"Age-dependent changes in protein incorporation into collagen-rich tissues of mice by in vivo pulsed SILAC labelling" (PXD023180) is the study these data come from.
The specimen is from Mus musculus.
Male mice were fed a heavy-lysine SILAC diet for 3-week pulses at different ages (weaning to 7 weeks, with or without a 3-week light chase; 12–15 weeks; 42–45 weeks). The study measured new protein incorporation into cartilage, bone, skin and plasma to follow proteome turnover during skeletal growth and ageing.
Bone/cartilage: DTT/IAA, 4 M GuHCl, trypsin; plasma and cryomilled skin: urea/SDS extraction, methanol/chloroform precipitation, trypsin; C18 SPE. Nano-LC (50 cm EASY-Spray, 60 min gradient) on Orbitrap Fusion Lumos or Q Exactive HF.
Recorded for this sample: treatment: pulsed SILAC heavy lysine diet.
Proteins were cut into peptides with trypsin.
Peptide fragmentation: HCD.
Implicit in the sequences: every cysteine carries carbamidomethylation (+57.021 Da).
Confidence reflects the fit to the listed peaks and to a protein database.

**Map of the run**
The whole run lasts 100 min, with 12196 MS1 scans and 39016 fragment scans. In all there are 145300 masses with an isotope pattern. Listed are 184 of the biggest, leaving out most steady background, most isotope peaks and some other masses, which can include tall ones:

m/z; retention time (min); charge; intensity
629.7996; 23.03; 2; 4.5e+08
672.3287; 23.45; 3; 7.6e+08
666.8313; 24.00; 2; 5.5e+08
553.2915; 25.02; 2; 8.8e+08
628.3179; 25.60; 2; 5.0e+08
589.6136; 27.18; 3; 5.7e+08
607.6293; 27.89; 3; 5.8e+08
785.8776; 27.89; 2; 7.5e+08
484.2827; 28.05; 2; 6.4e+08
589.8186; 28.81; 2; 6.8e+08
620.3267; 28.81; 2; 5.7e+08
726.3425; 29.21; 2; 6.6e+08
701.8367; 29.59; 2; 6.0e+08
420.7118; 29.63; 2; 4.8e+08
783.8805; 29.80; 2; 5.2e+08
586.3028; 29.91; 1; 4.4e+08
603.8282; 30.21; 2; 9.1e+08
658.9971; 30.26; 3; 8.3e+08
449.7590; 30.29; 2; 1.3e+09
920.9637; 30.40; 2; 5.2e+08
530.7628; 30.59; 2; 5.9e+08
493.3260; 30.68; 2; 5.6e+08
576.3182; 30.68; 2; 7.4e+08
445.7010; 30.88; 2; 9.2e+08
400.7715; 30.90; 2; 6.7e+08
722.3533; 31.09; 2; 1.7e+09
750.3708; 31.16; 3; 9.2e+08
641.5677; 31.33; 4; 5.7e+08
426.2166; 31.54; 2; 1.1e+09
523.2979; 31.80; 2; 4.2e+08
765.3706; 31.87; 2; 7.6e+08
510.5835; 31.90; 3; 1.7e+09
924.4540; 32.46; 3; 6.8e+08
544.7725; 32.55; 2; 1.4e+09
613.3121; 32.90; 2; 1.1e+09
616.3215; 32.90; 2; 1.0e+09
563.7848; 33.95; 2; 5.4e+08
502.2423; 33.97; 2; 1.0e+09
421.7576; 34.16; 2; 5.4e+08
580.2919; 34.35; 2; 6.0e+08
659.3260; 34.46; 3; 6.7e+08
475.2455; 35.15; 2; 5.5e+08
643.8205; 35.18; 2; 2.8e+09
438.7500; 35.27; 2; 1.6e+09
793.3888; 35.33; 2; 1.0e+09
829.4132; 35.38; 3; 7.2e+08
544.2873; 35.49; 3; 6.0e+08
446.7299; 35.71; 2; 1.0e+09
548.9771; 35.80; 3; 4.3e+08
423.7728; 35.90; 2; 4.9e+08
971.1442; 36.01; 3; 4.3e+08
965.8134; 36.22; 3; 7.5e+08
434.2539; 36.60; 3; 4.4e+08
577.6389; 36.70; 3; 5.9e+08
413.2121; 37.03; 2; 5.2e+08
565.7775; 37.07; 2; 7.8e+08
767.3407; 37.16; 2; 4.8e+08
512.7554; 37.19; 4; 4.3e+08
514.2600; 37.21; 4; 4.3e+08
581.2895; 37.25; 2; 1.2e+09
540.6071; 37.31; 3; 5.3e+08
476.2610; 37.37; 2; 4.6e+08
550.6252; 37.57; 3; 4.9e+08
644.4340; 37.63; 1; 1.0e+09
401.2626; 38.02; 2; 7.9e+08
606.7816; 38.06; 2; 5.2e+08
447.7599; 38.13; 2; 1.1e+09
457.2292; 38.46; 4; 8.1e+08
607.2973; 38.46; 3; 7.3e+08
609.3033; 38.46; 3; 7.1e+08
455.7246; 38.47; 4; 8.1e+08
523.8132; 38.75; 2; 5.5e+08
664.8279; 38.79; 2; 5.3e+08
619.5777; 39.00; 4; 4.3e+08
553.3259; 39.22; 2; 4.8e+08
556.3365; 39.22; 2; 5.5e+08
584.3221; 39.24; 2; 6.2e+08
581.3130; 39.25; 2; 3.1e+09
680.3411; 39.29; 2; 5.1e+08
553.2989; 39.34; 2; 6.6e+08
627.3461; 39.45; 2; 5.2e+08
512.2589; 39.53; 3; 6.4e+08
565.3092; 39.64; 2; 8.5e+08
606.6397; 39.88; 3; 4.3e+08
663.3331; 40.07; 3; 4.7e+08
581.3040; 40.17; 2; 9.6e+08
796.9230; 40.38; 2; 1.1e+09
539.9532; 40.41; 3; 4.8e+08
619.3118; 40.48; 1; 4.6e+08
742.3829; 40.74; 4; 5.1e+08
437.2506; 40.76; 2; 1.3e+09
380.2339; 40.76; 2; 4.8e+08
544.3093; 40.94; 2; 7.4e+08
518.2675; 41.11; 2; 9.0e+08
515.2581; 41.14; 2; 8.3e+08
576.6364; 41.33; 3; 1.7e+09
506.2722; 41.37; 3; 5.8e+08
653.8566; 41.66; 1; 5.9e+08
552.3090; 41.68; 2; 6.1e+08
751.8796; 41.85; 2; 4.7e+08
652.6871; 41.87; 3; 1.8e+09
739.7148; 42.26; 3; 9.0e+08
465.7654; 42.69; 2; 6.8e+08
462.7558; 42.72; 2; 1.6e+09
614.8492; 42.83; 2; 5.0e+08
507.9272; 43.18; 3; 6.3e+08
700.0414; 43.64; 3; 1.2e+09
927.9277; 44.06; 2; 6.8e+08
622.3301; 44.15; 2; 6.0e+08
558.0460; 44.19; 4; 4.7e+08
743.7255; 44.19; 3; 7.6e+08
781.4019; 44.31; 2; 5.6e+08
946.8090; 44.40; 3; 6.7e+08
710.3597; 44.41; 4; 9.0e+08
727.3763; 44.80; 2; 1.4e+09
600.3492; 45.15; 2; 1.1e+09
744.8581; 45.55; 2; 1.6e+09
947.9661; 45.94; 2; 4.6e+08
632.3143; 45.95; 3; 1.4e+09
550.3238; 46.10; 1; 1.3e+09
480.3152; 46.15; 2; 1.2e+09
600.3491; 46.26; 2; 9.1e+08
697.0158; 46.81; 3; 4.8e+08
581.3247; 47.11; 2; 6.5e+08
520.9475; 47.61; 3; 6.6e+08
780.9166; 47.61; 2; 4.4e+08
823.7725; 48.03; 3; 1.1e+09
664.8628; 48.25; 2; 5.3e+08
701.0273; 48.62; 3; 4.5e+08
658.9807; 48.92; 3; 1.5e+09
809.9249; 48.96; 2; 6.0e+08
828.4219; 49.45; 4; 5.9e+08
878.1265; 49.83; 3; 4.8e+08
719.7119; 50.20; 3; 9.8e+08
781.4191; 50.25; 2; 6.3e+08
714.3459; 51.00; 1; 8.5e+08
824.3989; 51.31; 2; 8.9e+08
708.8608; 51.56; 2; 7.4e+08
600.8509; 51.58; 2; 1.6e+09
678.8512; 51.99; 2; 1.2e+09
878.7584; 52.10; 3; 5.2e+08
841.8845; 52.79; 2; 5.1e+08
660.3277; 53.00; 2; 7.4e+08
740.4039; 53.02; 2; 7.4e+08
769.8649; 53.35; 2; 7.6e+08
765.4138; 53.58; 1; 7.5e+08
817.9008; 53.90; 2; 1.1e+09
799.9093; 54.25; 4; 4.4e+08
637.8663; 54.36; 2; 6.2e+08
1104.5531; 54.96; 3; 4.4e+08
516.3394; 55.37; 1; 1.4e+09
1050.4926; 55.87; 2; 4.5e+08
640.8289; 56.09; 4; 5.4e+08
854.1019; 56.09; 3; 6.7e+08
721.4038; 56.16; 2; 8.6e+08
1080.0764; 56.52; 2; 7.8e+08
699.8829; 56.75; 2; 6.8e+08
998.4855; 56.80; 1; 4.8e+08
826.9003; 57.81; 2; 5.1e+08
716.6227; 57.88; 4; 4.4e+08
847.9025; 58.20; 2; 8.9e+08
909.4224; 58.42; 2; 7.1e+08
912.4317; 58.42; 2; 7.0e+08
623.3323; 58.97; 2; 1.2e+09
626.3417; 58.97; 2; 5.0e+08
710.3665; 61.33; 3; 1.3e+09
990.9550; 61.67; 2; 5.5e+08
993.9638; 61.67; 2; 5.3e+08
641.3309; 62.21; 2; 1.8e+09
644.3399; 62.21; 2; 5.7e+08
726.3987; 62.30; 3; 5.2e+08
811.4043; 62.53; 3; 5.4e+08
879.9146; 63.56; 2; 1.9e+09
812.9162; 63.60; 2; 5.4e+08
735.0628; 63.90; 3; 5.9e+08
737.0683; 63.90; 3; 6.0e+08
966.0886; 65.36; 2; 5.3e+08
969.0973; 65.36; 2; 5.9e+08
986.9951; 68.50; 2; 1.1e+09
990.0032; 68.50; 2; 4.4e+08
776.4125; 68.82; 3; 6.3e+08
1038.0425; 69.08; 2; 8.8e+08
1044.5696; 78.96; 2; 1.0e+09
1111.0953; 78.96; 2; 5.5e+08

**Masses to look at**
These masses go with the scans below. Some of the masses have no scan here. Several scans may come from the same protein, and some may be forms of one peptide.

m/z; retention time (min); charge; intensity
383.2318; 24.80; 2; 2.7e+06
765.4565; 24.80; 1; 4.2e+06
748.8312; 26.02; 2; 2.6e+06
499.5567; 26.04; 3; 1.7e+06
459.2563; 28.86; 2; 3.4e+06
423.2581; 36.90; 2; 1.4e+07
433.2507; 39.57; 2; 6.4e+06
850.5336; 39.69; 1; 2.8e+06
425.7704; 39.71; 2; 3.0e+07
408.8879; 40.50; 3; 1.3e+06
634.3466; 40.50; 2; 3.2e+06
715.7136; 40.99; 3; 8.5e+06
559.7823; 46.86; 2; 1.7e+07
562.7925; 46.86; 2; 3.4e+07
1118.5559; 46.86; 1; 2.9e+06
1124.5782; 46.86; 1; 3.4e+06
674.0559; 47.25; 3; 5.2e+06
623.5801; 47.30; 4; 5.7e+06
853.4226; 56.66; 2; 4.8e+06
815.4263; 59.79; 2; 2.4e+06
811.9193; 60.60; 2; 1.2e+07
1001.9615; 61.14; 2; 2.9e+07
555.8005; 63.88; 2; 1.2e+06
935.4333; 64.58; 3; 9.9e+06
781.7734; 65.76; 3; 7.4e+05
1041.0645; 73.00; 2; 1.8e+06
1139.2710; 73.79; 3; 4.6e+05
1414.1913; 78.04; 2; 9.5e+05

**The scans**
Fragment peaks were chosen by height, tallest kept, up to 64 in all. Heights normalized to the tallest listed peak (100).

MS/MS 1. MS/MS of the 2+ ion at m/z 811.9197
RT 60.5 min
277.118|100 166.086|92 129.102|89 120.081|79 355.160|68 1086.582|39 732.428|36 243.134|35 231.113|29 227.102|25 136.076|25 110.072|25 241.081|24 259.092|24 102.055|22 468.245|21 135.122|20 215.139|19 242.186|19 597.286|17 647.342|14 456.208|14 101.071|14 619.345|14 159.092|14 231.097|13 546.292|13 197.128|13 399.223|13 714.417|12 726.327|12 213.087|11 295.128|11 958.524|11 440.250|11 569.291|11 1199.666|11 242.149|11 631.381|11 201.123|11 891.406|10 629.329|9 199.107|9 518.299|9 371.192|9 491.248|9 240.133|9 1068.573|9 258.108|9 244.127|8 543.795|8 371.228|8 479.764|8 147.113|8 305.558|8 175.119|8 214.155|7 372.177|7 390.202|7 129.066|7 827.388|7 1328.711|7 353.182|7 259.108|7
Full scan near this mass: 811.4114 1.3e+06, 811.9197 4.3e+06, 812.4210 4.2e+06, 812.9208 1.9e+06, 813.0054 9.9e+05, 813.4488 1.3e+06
Possible peptides:
1. IKIEFTPEQIEEF (very strong, 99%)
Fragment ions:
101.07: immonium Q
102.06: immonium E
120.08: immonium F
166.09: y1
242.19: b2
277.12: y2-H2O
295.13: y2
353.18: EQI-H2O internal
355.16: PEQ internal
371.19: EQI internal
371.23: KIE internal
372.18: IEE internal
390.20: IEF internal
456.21: TPEQ internal
468.25: PEQI internal
479.76: b8 2+
491.25: IEFT internal
518.30: KIEF internal
543.80: b9 2+
597.29: PEQIE internal
631.38: b5
714.42: b6-H2O
726.33: PEQIEE internal
732.43: b6
891.41: y7
958.52: b8
1068.57: b9-H2O
1086.58: b9
1199.67: b10
1328.71: b11

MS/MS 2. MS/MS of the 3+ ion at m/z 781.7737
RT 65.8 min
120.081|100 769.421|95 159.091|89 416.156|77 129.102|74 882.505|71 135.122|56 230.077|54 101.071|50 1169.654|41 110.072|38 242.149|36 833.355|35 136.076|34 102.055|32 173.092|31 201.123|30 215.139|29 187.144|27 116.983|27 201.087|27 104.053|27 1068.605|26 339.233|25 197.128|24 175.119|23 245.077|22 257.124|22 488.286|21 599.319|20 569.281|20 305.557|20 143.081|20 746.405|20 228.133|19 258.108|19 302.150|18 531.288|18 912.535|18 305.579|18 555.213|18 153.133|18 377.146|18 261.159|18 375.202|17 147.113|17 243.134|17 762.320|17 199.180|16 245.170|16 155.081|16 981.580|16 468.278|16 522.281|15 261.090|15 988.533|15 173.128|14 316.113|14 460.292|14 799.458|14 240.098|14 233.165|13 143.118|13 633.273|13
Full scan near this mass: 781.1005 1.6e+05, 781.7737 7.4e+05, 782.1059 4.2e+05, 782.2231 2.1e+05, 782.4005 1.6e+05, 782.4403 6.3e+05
Possible peptides:
1. QK(+6)AQETLQQLTSVLGLMESVK(+6) (very strong, 99%)
Fragment ions:
101.07: a1
102.06: immonium E
104.05: immonium M
135.12: y1-H2O
153.13: y1
245.17: b2-H2O
339.23: y3
468.28: y4
522.28: b9-H2O 2+
531.29: b9 2+
599.32: y5
769.42: y7
882.51: y8
981.58: y9
1068.61: y10
1169.65: y11

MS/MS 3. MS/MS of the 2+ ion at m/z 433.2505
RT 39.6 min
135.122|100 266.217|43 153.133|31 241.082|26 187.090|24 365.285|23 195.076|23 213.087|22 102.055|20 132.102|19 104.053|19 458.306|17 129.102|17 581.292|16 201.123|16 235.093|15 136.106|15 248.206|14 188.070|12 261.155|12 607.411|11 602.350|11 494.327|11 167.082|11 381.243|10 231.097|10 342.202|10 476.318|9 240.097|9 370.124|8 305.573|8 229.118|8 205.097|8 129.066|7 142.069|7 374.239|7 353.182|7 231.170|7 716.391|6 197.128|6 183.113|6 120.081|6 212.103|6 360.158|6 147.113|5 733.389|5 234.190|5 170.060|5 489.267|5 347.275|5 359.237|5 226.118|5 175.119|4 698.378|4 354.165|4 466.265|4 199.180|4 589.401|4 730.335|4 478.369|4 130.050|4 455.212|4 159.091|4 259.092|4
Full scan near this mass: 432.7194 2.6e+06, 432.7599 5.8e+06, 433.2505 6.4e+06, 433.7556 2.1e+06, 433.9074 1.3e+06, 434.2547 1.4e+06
Possible peptides:
1. EELLDIK(+6) (very weak, 35%)
2. EELIDLK(+6) (very weak, 30%)
3. EELLDLK(+6) (very weak, 30%)
Leucine and isoleucine cannot be told apart here.
Fragment ions for the leading candidate:
102.06: a1
135.12: y1-H2O
136.11: y1-NH3
153.13: y1
231.10: a2
241.08: b2-H2O
248.21: y2-H2O
259.09: b2
266.22: y2
342.20: LLD internal
354.17: b3-H2O
381.24: y3
476.32: y4-H2O
494.33: y4
589.40: y5-H2O
607.41: y5

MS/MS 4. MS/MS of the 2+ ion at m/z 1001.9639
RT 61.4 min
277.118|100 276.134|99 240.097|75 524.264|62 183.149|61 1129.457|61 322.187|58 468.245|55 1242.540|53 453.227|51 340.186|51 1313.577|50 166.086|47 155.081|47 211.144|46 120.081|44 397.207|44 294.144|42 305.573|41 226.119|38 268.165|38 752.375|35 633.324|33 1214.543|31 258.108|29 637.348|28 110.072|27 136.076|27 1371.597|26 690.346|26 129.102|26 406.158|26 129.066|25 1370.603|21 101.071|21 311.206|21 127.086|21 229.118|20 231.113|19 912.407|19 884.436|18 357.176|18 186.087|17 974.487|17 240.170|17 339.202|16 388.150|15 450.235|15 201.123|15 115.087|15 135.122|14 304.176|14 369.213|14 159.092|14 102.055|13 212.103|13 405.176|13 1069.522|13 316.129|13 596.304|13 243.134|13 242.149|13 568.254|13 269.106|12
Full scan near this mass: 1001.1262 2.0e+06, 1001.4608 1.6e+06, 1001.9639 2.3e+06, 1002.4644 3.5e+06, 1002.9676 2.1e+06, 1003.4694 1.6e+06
Possible peptides:
1. AIHMALDCCGIAGPLEQF (very strong, 99%)
Fragment ions:
101.07: immonium Q
102.06: immonium E
110.07: immonium H
120.08: immonium F
127.09: GP-CO internal
129.07: AG internal
155.08: GP internal
166.09: y1
183.15: PL-CO internal
201.12: LD-CO internal
211.14: PL internal
226.12: AGP internal
229.12: LD internal
240.10: EQ-H2O internal
242.15: GIA internal
243.13: LE internal
258.11: EQ internal
268.17: GPL internal
269.11: HM internal
276.13: y2-H2O
277.12: y2-NH3
294.14: y2
304.18: b3-H2O
322.19: b3
339.20: IAGP internal
340.19: PLE internal
397.21: GPLE internal
405.18: y3-H2O
406.16: y3-NH3
453.23: b4
468.25: PLEQ internal
524.26: b5
633.32: y5
637.35: b6
690.35: y6
752.38: b7
912.41: b8
1129.46: b10
1214.54: a11
1242.54: b11
1313.58: b12
1370.60: b13
1371.60: b13 M+1

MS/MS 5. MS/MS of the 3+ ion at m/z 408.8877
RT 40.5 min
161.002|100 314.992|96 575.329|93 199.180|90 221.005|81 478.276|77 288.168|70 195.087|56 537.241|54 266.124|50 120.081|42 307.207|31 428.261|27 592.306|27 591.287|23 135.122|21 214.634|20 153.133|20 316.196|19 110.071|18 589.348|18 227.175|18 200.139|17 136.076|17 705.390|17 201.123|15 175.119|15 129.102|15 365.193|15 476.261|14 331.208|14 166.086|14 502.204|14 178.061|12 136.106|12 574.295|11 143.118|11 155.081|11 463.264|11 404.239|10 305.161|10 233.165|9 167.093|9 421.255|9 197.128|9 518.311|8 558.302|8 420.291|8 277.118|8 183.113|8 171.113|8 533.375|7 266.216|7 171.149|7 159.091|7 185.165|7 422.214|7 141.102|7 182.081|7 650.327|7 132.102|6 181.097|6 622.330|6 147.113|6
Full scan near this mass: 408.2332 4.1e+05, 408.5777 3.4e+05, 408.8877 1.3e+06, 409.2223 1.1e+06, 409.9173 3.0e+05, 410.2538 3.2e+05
Possible peptides: no peptide assigned

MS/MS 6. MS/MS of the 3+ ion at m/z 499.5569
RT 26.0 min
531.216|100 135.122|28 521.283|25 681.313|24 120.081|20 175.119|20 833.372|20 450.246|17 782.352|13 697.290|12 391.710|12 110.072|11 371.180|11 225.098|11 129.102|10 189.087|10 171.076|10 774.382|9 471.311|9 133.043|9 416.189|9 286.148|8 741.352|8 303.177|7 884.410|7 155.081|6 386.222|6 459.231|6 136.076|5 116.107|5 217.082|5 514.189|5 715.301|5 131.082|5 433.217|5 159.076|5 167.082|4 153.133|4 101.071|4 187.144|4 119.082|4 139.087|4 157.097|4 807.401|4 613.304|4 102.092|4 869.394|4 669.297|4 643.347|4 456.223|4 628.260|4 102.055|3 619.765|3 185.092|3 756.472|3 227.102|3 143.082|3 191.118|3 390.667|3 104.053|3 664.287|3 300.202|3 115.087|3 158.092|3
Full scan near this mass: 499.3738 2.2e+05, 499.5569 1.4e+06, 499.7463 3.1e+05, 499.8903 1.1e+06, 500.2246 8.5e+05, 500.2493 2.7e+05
Possible peptides:
1. RDSGDPSTCAFQR (very strong, 99%)
Fragment ions:
101.07: immonium Q
120.08: immonium F
133.04: immonium C(cam)
157.10: PS-CO internal
158.09: y1-NH3
167.08: PS-H2O internal
171.08: ST-H2O internal
175.12: y1
185.09: PS internal
189.09: ST internal
286.15: y2-NH3
303.18: y2
416.19: b4
433.22: y3-NH3
450.25: y3
514.19: b5-NH3
521.28: y4
531.22: b5
664.29: y5-NH3
681.31: y5
697.29: b7-H2O
715.30: b7
869.39: y7

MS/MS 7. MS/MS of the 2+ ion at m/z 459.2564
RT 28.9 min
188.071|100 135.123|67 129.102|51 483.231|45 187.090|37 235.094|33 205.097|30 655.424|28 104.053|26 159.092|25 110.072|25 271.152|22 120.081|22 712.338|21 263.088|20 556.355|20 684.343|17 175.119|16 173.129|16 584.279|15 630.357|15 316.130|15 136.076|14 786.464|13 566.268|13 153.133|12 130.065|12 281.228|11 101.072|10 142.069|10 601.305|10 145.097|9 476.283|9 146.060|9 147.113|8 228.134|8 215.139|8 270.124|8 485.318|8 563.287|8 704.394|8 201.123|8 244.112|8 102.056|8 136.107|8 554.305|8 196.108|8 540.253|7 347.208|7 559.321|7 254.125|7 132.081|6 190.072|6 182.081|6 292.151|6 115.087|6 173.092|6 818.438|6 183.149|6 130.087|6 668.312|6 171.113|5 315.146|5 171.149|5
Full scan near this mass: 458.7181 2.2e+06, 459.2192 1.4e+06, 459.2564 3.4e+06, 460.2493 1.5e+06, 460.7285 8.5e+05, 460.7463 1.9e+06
Possible peptides:
1. VNDLTVTR (moderate, 70%)
Fragment ions:
175.12: y1
196.11: b2-H2O
476.28: y4
704.39: y6
818.44: y7

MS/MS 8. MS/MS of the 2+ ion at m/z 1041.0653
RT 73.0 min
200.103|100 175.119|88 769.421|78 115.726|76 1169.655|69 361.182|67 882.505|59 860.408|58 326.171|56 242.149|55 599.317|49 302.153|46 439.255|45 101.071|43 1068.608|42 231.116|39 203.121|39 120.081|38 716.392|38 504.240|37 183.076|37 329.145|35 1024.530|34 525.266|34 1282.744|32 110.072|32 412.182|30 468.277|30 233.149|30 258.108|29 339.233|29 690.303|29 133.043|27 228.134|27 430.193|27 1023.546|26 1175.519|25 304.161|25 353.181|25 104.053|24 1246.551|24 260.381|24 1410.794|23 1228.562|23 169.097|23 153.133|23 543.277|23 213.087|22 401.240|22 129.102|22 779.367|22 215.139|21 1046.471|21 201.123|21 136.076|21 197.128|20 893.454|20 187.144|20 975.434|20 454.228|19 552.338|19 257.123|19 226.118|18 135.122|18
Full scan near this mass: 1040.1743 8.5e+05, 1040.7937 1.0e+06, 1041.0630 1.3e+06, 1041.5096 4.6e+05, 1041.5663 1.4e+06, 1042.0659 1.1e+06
Relative to scan 2, the neutral mass is about 262.18 Da lighter. Recurring here: that scan's y1, y3, y4, y5, y7, y8, y10 and y11.
Possible peptides:
1. AQETLQQLTSVLGLMESVK(+6) (very strong, 99%)
Fragment ions:
101.07: immonium Q
104.05: immonium M
135.12: y1-H2O
153.13: y1
183.08: b2-NH3
200.10: b2
302.15: GLM internal
329.15: b3
339.23: y3
401.24: LTSV internal
412.18: b4-H2O
430.19: b4
468.28: y4
525.27: b5-H2O
543.28: b5
599.32: y5
769.42: y7
882.51: y8
1068.61: y10
1169.66: y11
1282.74: y12
1410.79: y13

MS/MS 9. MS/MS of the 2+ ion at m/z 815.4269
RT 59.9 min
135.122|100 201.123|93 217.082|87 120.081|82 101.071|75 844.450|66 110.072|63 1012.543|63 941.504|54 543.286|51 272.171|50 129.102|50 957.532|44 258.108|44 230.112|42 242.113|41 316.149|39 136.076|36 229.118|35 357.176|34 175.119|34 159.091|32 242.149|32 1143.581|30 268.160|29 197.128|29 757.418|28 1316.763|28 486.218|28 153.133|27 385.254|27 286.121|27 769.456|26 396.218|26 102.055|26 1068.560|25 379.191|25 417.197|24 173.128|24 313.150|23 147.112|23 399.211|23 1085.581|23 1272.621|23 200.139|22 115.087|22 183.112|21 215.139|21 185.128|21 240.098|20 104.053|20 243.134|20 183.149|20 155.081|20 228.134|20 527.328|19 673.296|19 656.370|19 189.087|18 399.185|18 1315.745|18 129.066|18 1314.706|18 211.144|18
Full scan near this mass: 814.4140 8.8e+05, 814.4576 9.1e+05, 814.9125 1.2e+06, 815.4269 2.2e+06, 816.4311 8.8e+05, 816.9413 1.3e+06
Possible peptides:
1. TDVTQQLSTLFQDK(+6) (very strong, 99%)
Fragment ions:
101.07: immonium Q
120.08: immonium F
135.12: y1-H2O
153.13: y1
189.09: a2
217.08: b2
268.16: y2
316.15: b3
379.19: y3-NH3
396.22: y3
399.19: b4-H2O
417.20: b4
543.29: y4
656.37: y5
757.42: y6
844.45: y7
957.53: y8
1068.56: y9-NH3
1314.71: y11

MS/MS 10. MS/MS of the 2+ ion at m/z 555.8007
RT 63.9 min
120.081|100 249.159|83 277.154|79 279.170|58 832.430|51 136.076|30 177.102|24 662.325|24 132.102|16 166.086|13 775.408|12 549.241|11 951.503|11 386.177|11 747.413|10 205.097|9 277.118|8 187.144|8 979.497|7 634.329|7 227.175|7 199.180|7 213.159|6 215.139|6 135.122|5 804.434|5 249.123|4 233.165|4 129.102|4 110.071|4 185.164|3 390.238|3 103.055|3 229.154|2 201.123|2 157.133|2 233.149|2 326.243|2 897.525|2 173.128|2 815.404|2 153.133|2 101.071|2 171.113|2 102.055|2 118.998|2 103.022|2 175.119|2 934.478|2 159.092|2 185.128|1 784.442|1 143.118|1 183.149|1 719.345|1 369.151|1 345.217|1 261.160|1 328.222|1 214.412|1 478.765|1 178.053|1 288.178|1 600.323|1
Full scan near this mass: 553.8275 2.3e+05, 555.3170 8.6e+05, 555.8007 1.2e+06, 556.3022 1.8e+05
Possible peptides:
1. RNDYLLGFL (very strong, 99%)
Fragment ions:
120.08: immonium F
132.10: y1
136.08: immonium Y
143.12: LG-CO internal
171.11: LG internal
177.10: GF-CO internal
199.18: LL-CO internal
205.10: GF internal
227.18: LL internal
249.16: YL-CO internal
261.16: y2-H2O
277.15: YL internal
279.17: y2
369.15: b3-NH3
386.18: b3
390.24: YLL internal
549.24: b4
634.33: a5
662.33: b5
747.41: a6
775.41: b6
804.43: a7
815.40: b7-NH3
832.43: b7
951.50: a8
979.50: b8

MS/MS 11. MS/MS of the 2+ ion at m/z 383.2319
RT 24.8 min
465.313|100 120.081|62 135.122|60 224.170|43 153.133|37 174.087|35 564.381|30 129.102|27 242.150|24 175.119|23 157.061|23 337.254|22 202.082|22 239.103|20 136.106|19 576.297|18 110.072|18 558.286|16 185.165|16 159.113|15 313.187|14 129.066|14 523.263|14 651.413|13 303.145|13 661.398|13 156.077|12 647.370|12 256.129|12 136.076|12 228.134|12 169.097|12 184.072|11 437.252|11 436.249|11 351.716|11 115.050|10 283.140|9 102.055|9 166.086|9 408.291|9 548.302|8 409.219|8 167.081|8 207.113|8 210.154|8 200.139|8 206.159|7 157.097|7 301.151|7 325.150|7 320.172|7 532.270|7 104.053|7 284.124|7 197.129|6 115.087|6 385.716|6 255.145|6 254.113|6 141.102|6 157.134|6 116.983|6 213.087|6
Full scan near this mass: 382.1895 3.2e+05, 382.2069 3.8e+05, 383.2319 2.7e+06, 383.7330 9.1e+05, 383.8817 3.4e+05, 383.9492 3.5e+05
Possible peptides:
1. TAQQIAK(+6) (strong, 95%)
Fragment ions:
135.12: y1-H2O
136.11: y1-NH3
153.13: y1
206.16: y2-H2O
224.17: y2
283.14: b3-H2O
284.12: b3-NH3
301.15: b3
313.19: QIA internal
337.25: y3
465.31: y4

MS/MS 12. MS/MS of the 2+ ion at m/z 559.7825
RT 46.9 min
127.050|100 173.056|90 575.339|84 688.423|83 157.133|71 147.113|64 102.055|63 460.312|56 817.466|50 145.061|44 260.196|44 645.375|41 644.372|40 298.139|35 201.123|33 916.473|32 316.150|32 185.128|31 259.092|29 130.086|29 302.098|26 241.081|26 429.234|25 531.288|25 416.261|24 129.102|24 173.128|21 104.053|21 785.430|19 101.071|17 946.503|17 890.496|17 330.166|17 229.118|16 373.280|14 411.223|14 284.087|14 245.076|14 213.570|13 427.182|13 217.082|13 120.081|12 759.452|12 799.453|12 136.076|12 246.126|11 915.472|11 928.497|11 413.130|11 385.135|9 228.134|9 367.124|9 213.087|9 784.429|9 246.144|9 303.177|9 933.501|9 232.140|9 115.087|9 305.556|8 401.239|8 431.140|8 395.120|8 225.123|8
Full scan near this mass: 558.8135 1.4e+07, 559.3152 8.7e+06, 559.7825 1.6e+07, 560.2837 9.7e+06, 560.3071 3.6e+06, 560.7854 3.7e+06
Possible peptides:
1. GDEELDSLIK (very strong, 99%)
Fragment ions:
102.06: immonium E
129.10: y1-H2O
130.09: y1-NH3
145.06: a2
147.11: y1
173.06: b2
260.20: y2
284.09: b3-H2O
298.14: LDS-H2O internal
302.10: b3
316.15: LDS internal
373.28: y3
413.13: b4-H2O
429.23: LDSL internal
431.14: b4
460.31: y4
575.34: y5
688.42: y6
799.45: y7-H2O
817.47: y7
928.50: y8-H2O
946.50: y8

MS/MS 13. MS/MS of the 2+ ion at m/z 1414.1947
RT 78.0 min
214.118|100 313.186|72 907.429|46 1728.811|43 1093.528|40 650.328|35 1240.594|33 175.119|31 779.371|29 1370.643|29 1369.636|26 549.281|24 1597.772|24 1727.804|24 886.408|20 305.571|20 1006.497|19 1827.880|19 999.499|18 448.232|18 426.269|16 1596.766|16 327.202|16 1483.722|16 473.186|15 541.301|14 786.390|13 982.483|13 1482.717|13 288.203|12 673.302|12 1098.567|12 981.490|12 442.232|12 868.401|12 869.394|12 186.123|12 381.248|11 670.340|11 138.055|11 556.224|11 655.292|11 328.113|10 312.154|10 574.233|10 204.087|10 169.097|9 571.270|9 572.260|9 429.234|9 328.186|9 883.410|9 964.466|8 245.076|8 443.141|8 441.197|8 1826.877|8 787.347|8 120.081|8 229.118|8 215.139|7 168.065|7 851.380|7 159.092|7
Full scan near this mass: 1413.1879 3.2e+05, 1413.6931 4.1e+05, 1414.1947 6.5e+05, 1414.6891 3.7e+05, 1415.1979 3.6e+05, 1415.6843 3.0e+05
Possible peptides:
1. VNVLDEDTLVMNLEFSVQETTCLR at M+2 (very strong, 99%)
Fragment ions:
120.08: immonium F
175.12: y1
186.12: a2
214.12: b2
215.14: TL internal
229.12: LD internal
245.08: DE internal
288.20: y2
313.19: b3
327.20: NVL internal
328.19: VLD internal
426.27: b4
429.23: DTLV internal
442.23: NVLD internal
448.23: y3
473.19: LDED internal
541.30: b5
549.28: y4
650.33: y5
670.34: b6
779.37: y6
868.40: b8-H2O
869.39: b8-NH3
886.41: b8
907.43: y7
981.49: b9-H2O
999.50: b9
1006.50: y8
1093.53: y9
1098.57: b10
1240.59: y10
1369.64: y11
1370.64: y11 M+1
1482.72: y12
1483.72: y12 M+1
1596.77: y13
1597.77: y13 M+1
1727.80: y14
1728.81: y14 M+1
1826.88: y15
1827.88: y15 M+1

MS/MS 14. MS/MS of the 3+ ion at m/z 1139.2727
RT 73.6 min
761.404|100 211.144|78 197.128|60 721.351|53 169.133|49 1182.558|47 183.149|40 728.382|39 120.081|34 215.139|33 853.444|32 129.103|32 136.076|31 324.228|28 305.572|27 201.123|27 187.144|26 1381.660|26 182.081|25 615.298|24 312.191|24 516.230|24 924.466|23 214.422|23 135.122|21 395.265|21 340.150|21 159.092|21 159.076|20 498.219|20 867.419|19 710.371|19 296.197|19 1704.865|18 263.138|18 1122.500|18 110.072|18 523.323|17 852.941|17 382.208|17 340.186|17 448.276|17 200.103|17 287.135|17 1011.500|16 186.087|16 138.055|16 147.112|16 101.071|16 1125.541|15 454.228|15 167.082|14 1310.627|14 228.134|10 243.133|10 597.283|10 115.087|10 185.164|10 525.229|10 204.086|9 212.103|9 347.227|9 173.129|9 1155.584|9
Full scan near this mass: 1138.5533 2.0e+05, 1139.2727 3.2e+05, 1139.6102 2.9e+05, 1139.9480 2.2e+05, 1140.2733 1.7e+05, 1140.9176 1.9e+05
Possible peptides:
1. LSAEDLVLEGAGLRVSVPLIAQGNSYPSETTVK at M+2 (strong, 85%)
2. LSAEDVLLEGAGLRVSVPLIAQGNSYPSETTVK at M+2 (very weak, 5%)
The peaks leave doubt about the order of one residue pair.
Fragment ions for the leading candidate:
101.07: immonium Q
129.10: y1-H2O
136.08: immonium Y
147.11: y1
173.13: a2
186.09: GAG internal
201.12: b2
324.23: PLI internal
347.23: y3
395.27: PLIA internal
448.28: y4
454.23: y8-NH3 2+
498.22: b5-H2O
516.23: b5
523.32: PLIAQ internal
615.30: PSETTV internal
710.37: b7-H2O
728.38: b7
761.40: y7
852.94: y16 2+
853.44: y16 2+ M+1
924.47: y8
1011.50: y9
1125.54: y10
1155.58: b12
1182.56: y11
1310.63: y12
1381.66: y13
1704.87: y16

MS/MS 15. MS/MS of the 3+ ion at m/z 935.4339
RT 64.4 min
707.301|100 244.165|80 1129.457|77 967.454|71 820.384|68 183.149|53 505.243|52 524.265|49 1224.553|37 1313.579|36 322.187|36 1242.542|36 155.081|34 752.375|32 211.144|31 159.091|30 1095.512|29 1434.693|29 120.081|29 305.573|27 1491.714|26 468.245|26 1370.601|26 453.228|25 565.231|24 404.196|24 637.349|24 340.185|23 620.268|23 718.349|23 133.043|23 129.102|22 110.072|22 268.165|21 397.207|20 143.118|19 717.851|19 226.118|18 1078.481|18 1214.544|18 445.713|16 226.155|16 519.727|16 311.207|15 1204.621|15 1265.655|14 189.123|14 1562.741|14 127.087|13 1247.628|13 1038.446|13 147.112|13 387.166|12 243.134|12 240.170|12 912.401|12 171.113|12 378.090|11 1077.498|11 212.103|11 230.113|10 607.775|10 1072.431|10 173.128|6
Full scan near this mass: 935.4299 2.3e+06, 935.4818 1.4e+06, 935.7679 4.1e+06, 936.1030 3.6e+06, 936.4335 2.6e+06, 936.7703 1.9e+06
Compared with scan 4, the neutral mass is about 801.37 Da heavier. Shared peaks include scan 4's b5, b6, b7, b8, b10, b11, b12 and b13. Shifted by that mass: that scan's y1 to 967.45 (y8 here), y2 to 1095.51 (y9 here), y5 to 1434.69 (y12 here), y6 to 1491.71 (y13 here).
Possible peptides:
1. AIHMALDCCGIAGPLEQFISDTCPK (very strong, 99%)
Fragment ions:
110.07: immonium H
120.08: immonium F
127.09: GP-CO internal
129.10: y1-H2O
133.04: immonium C(cam)
143.12: GI-CO internal
147.11: y1
155.08: GP internal
171.11: GI internal
183.15: PL-CO internal
211.14: PL internal
226.12: AGP internal
226.16: y2-H2O
243.13: LE internal
244.17: y2
268.17: GPL internal
322.19: b3
340.19: PLE internal
378.09: CCG internal
387.17: y3-NH3
397.21: GPLE internal
404.20: y3
453.23: b4
468.25: PLEQ internal
505.24: y4
524.27: b5
565.23: b10 2+
620.27: y5
637.35: b6
707.30: y6
717.85: y12 2+
718.35: y12 2+ M+1
752.38: b7
820.38: y7
912.40: b8
967.45: y8
1072.43: b9
1077.50: y9-H2O
1078.48: y9-NH3
1095.51: y9
1129.46: b10
1214.54: a11
1224.55: y10
1242.54: b11
1313.58: b12
1370.60: b13
1434.69: y12
1491.71: y13
1562.74: y14

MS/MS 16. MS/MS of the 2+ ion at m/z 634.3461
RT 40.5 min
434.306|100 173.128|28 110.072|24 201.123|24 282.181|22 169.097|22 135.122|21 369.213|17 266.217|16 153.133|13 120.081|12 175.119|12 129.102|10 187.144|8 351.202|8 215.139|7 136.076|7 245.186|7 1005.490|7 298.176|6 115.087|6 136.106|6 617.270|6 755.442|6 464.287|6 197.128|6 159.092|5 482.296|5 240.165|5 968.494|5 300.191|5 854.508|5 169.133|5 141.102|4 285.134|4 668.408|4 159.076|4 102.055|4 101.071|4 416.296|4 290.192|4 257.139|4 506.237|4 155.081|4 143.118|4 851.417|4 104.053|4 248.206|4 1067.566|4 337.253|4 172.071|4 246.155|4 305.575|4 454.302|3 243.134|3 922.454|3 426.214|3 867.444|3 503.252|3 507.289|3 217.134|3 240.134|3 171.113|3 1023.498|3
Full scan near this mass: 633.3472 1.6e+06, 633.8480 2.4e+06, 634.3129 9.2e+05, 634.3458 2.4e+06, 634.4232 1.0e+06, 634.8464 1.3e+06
Possible peptides:
1. TVVTGIEMFHK(+6) (very strong, 99%)
Fragment ions:
102.06: immonium E
104.05: immonium M
110.07: immonium H
120.08: immonium F
135.12: y1-H2O
136.11: y1-NH3
153.13: y1
173.13: a2
201.12: b2
282.18: b3-H2O
290.19: y2
300.19: b3
867.44: y7
968.49: y8
1067.57: y9

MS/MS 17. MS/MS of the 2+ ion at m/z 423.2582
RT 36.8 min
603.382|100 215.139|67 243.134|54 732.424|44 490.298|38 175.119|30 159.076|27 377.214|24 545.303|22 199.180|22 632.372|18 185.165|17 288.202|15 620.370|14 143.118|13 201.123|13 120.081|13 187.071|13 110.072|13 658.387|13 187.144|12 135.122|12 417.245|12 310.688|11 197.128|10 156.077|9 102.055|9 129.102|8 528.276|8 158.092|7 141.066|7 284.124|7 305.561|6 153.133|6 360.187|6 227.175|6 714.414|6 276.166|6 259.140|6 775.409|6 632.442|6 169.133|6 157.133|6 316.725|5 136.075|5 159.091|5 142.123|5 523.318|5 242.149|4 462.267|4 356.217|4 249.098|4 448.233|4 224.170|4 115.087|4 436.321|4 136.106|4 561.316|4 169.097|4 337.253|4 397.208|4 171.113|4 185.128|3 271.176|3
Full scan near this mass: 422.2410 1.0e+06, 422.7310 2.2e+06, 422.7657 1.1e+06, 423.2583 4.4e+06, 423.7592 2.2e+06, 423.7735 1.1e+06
Possible peptides:
1. LELTTLR (strong, 95%)
Fragment ions:
102.06: immonium E
158.09: y1-NH3
175.12: y1
215.14: a2
243.13: b2
271.18: y2-NH3
288.20: y2
356.22: b3
490.30: y4
603.38: y5
714.41: y6-H2O
732.42: y6

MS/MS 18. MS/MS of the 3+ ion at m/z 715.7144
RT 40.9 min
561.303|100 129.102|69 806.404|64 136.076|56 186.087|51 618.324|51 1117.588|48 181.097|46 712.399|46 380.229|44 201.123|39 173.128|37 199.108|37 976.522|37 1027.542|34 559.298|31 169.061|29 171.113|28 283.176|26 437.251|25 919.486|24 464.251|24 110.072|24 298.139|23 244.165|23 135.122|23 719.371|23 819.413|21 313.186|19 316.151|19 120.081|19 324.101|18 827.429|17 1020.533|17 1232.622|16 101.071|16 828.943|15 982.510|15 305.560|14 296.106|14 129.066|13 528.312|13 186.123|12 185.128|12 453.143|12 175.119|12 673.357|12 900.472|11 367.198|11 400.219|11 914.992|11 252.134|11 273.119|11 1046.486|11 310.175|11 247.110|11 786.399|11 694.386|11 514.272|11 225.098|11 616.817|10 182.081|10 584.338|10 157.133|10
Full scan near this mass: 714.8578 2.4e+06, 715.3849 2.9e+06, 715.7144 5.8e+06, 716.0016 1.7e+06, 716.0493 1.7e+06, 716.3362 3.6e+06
Possible peptides: unassigned

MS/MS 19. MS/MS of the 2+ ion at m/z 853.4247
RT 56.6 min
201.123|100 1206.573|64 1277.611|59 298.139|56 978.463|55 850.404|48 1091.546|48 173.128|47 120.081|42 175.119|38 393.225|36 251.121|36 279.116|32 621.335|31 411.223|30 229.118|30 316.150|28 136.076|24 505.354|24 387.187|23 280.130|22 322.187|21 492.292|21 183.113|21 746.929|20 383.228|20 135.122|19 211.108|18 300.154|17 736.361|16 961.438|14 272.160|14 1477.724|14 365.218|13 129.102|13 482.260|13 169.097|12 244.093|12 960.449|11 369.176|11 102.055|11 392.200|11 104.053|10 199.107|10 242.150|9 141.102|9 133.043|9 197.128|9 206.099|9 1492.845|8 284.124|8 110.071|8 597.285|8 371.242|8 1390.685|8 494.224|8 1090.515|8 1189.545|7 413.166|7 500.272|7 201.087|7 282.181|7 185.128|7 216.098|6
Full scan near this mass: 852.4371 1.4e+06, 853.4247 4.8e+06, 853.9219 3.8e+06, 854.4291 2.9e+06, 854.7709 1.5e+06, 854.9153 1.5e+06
Possible peptides:
1. EVSLADLQNDEVAFR (very strong, 99%)
Fragment ions:
102.06: a1
120.08: immonium F
175.12: y1
185.13: LA internal
201.12: a2
211.11: b2-H2O
229.12: b2
242.15: LQ internal
272.16: SLA internal
298.14: b3-H2O
300.15: LAD internal
316.15: b3
322.19: y2
387.19: SLAD internal
393.23: y3
411.22: b4-H2O
482.26: b5-H2O
492.29: y4
500.27: b5
597.29: b6-H2O
621.34: y5
736.36: y6
850.40: y7
960.45: y8-H2O
961.44: y8-NH3
978.46: y8
1091.55: y9
1189.55: y10-NH3
1206.57: y10
1277.61: y11
1390.69: y12
1477.72: y13

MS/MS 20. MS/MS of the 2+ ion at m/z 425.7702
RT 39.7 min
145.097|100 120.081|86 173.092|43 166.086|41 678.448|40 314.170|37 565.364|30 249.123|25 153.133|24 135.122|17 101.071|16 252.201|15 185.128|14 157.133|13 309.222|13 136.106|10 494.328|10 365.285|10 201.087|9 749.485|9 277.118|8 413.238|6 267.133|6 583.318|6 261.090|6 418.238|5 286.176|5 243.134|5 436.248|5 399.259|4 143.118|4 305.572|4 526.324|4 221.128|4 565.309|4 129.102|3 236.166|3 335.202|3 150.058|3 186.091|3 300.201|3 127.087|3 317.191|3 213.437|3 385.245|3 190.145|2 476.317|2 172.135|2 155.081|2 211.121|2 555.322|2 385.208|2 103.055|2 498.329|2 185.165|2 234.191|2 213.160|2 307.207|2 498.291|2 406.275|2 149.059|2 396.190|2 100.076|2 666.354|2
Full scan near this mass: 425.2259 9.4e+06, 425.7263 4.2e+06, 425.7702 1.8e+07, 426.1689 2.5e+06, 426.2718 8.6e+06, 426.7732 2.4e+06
Possible peptides:
1. ALTAEIVK(+6) (very strong, 99%)
Fragment ions:
135.12: y1-H2O
136.11: y1-NH3
153.13: y1
157.13: a2
185.13: b2
234.19: y2-H2O
252.20: y2
286.18: b3
365.29: y3
476.32: y4-H2O
494.33: y4
565.36: y5

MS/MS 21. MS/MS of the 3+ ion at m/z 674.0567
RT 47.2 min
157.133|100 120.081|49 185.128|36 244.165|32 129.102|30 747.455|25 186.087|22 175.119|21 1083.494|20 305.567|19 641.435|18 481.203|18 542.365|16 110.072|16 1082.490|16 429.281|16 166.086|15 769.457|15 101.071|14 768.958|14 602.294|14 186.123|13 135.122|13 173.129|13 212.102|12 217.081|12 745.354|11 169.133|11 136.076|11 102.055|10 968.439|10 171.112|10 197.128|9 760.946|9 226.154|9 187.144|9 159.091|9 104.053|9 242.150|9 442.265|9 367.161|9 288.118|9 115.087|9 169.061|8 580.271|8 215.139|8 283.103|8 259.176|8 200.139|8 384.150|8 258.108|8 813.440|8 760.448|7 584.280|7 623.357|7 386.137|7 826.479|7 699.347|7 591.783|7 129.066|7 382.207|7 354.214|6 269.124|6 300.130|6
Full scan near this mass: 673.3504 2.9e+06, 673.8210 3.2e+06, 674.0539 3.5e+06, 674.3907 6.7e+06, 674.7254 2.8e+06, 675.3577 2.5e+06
Possible peptides:
1. ALGQNPTQAEVLR(cit)VLGKPK (very weak, 35%)
Fragment ions:
101.07: immonium Q
102.06: immonium E
129.10: y1-H2O
157.13: a2
185.13: b2
226.15: y2-H2O
242.15: b3
244.17: y2
300.13: GQN internal
429.28: y4
542.37: y5
641.44: y6
760.45: y14-NH3 2+
760.95: y14-NH3 2+ M+1
768.96: y14 2+
769.46: y14 2+ M+1

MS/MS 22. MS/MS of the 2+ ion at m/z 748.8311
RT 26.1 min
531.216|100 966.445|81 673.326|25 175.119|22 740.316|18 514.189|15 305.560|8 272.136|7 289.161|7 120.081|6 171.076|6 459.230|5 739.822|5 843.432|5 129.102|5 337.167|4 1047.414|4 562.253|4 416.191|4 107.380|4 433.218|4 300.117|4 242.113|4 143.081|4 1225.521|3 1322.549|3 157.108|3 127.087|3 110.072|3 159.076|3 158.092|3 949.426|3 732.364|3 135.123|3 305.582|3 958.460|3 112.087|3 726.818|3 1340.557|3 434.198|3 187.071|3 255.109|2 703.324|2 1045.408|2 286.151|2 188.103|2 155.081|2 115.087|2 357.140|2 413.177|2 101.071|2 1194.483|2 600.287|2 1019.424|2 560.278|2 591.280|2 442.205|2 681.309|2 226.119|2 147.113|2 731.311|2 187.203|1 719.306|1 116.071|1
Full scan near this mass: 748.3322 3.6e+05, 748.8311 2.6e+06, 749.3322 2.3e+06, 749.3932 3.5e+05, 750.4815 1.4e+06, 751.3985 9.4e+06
The same neutral mass as scan 6, in a different charge state and at about the same time. Shared peaks include that scan's b4, b5, y1 and y5.
Possible peptides:
1. RDSGDPSTCAFQR (very strong, 99%)
Fragment ions:
101.07: immonium Q
112.09: immonium R-NH3
120.08: immonium F
157.11: y1-H2O
158.09: y1-NH3
175.12: y1
255.11: b2-NH3
272.14: b2
286.15: y2-NH3
300.12: DPS internal
357.14: SGDP internal
416.19: b4
433.22: y3-NH3
514.19: b5-NH3
531.22: b5
681.31: y5
739.82: precursor-H2O 2+
740.32: precursor-NH3 2+
949.43: y8-NH3
966.45: y8
1019.42: a10
1047.41: b10
1194.48: b11
1225.52: y11
1322.55: b12
1340.56: y12

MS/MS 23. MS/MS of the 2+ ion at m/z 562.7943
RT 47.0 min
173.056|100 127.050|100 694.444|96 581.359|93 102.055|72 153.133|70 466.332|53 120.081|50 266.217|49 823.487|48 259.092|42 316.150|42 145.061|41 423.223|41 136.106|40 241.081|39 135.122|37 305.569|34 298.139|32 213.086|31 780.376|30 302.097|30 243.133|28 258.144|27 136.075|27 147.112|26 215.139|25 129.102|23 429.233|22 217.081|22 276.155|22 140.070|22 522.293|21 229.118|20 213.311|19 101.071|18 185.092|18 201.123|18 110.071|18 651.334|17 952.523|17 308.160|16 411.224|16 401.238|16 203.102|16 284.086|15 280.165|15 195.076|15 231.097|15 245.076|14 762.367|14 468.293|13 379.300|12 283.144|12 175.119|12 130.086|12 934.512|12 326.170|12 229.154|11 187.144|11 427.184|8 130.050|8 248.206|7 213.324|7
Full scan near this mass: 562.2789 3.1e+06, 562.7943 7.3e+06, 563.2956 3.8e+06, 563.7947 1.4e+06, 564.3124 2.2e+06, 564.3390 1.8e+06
Relative to scan 12, this peptide measures about 6.02 Da heavier. The peaks in common include that scan's b2 and b3. Shifted by that mass: that scan's y1 to 153.13, y2 to 266.22, y3 to 379.30, y4 to 466.33, y5 to 581.36.
Possible peptides:
1. GDEELDSLIK(+6) (very strong, 99%)
Fragment ions:
102.06: immonium E
135.12: y1-H2O
136.11: y1-NH3
145.06: a2
153.13: y1
173.06: b2
248.21: y2-H2O
266.22: y2
284.09: b3-H2O
298.14: LDS-H2O internal
302.10: b3
316.15: LDS internal
379.30: y3
429.23: LDSL internal
466.33: y4
581.36: y5
694.44: y6
823.49: y7
934.51: y8-H2O
952.52: y8

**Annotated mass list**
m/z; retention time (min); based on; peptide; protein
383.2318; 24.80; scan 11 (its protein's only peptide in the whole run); TAQQIAK(+6); Rbm5 (or a close relative) (rests on one peptide)
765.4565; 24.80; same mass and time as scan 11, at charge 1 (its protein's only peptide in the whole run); TAQQIAK(+6); Rbm5 (or a close relative) (rests on one peptide)
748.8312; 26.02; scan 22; RDSGDPSTCAFQR; Spp2
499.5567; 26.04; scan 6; RDSGDPSTCAFQR; Spp2
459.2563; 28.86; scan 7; VNDLTVTR (uncertain); Apmap, if the peptide is right
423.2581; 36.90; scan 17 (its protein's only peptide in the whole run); LELTTLR; Vmn2r27 (rests on one peptide)
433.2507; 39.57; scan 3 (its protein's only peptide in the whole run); EELLDIK(+6) (I or L uncertain); Eif4enif1 (or a close relative) (rests on one peptide)
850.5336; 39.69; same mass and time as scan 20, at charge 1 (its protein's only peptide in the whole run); ALTAEIVK(+6); Lonp1 (rests on one peptide)
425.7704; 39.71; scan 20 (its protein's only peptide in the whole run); ALTAEIVK(+6); Lonp1 (rests on one peptide)
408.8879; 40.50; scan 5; not assigned; -
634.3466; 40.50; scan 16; TVVTGIEMFHK(+6); Tufm
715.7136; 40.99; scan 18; not assigned; -
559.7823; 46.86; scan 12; GDEELDSLIK; H2az1 (or a close relative)
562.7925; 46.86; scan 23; GDEELDSLIK(+6); H2az1 (or a close relative)
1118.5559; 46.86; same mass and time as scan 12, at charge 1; GDEELDSLIK; H2az1 (or a close relative)
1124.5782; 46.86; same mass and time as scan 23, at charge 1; GDEELDSLIK(+6); H2az1 (or a close relative)
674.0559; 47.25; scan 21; ALGQNPTQAEVLR(cit)VLGKPK (only a guess); Myl3, if the peptide is right
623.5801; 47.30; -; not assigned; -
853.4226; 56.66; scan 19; EVSLADLQNDEVAFR; Rps3a
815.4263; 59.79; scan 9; TDVTQQLSTLFQDK(+6); Apoa4
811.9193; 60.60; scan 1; IKIEFTPEQIEEF; Myl3
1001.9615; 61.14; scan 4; AIHMALDCCGIAGPLEQF; Cd9
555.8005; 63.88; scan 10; RNDYLLGFL; Spp2
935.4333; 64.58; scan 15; AIHMALDCCGIAGPLEQFISDTCPK; Cd9
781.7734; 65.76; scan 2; QK(+6)AQETLQQLTSVLGLMESVK(+6); Plin3
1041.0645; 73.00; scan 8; AQETLQQLTSVLGLMESVK(+6); Plin3
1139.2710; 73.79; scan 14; LSAEDLVLEGAGLRVSVPLIAQGNSYPSETTVK at M+2; Lamc1
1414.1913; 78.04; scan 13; VNVLDEDTLVMNLEFSVQETTCLR at M+2; Spp2

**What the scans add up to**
- Scans 2 and 8: 2 peptides of Perilipin-3 (Plin3, Q9DBG5). These scans cover residues 267-287 of its 437 residues.
- Scans 4 and 15: 2 peptides of CD9 antigen (Cd9, P40240). These scans cover residues 143-167 of its 226 residues.
- Scans 6, 10, 13 and 22: 3 peptides of Secreted phosphoprotein 24 (Spp2, Q8K1I3). These scans cover residues 65-100 and 153-161 of its 203 residues.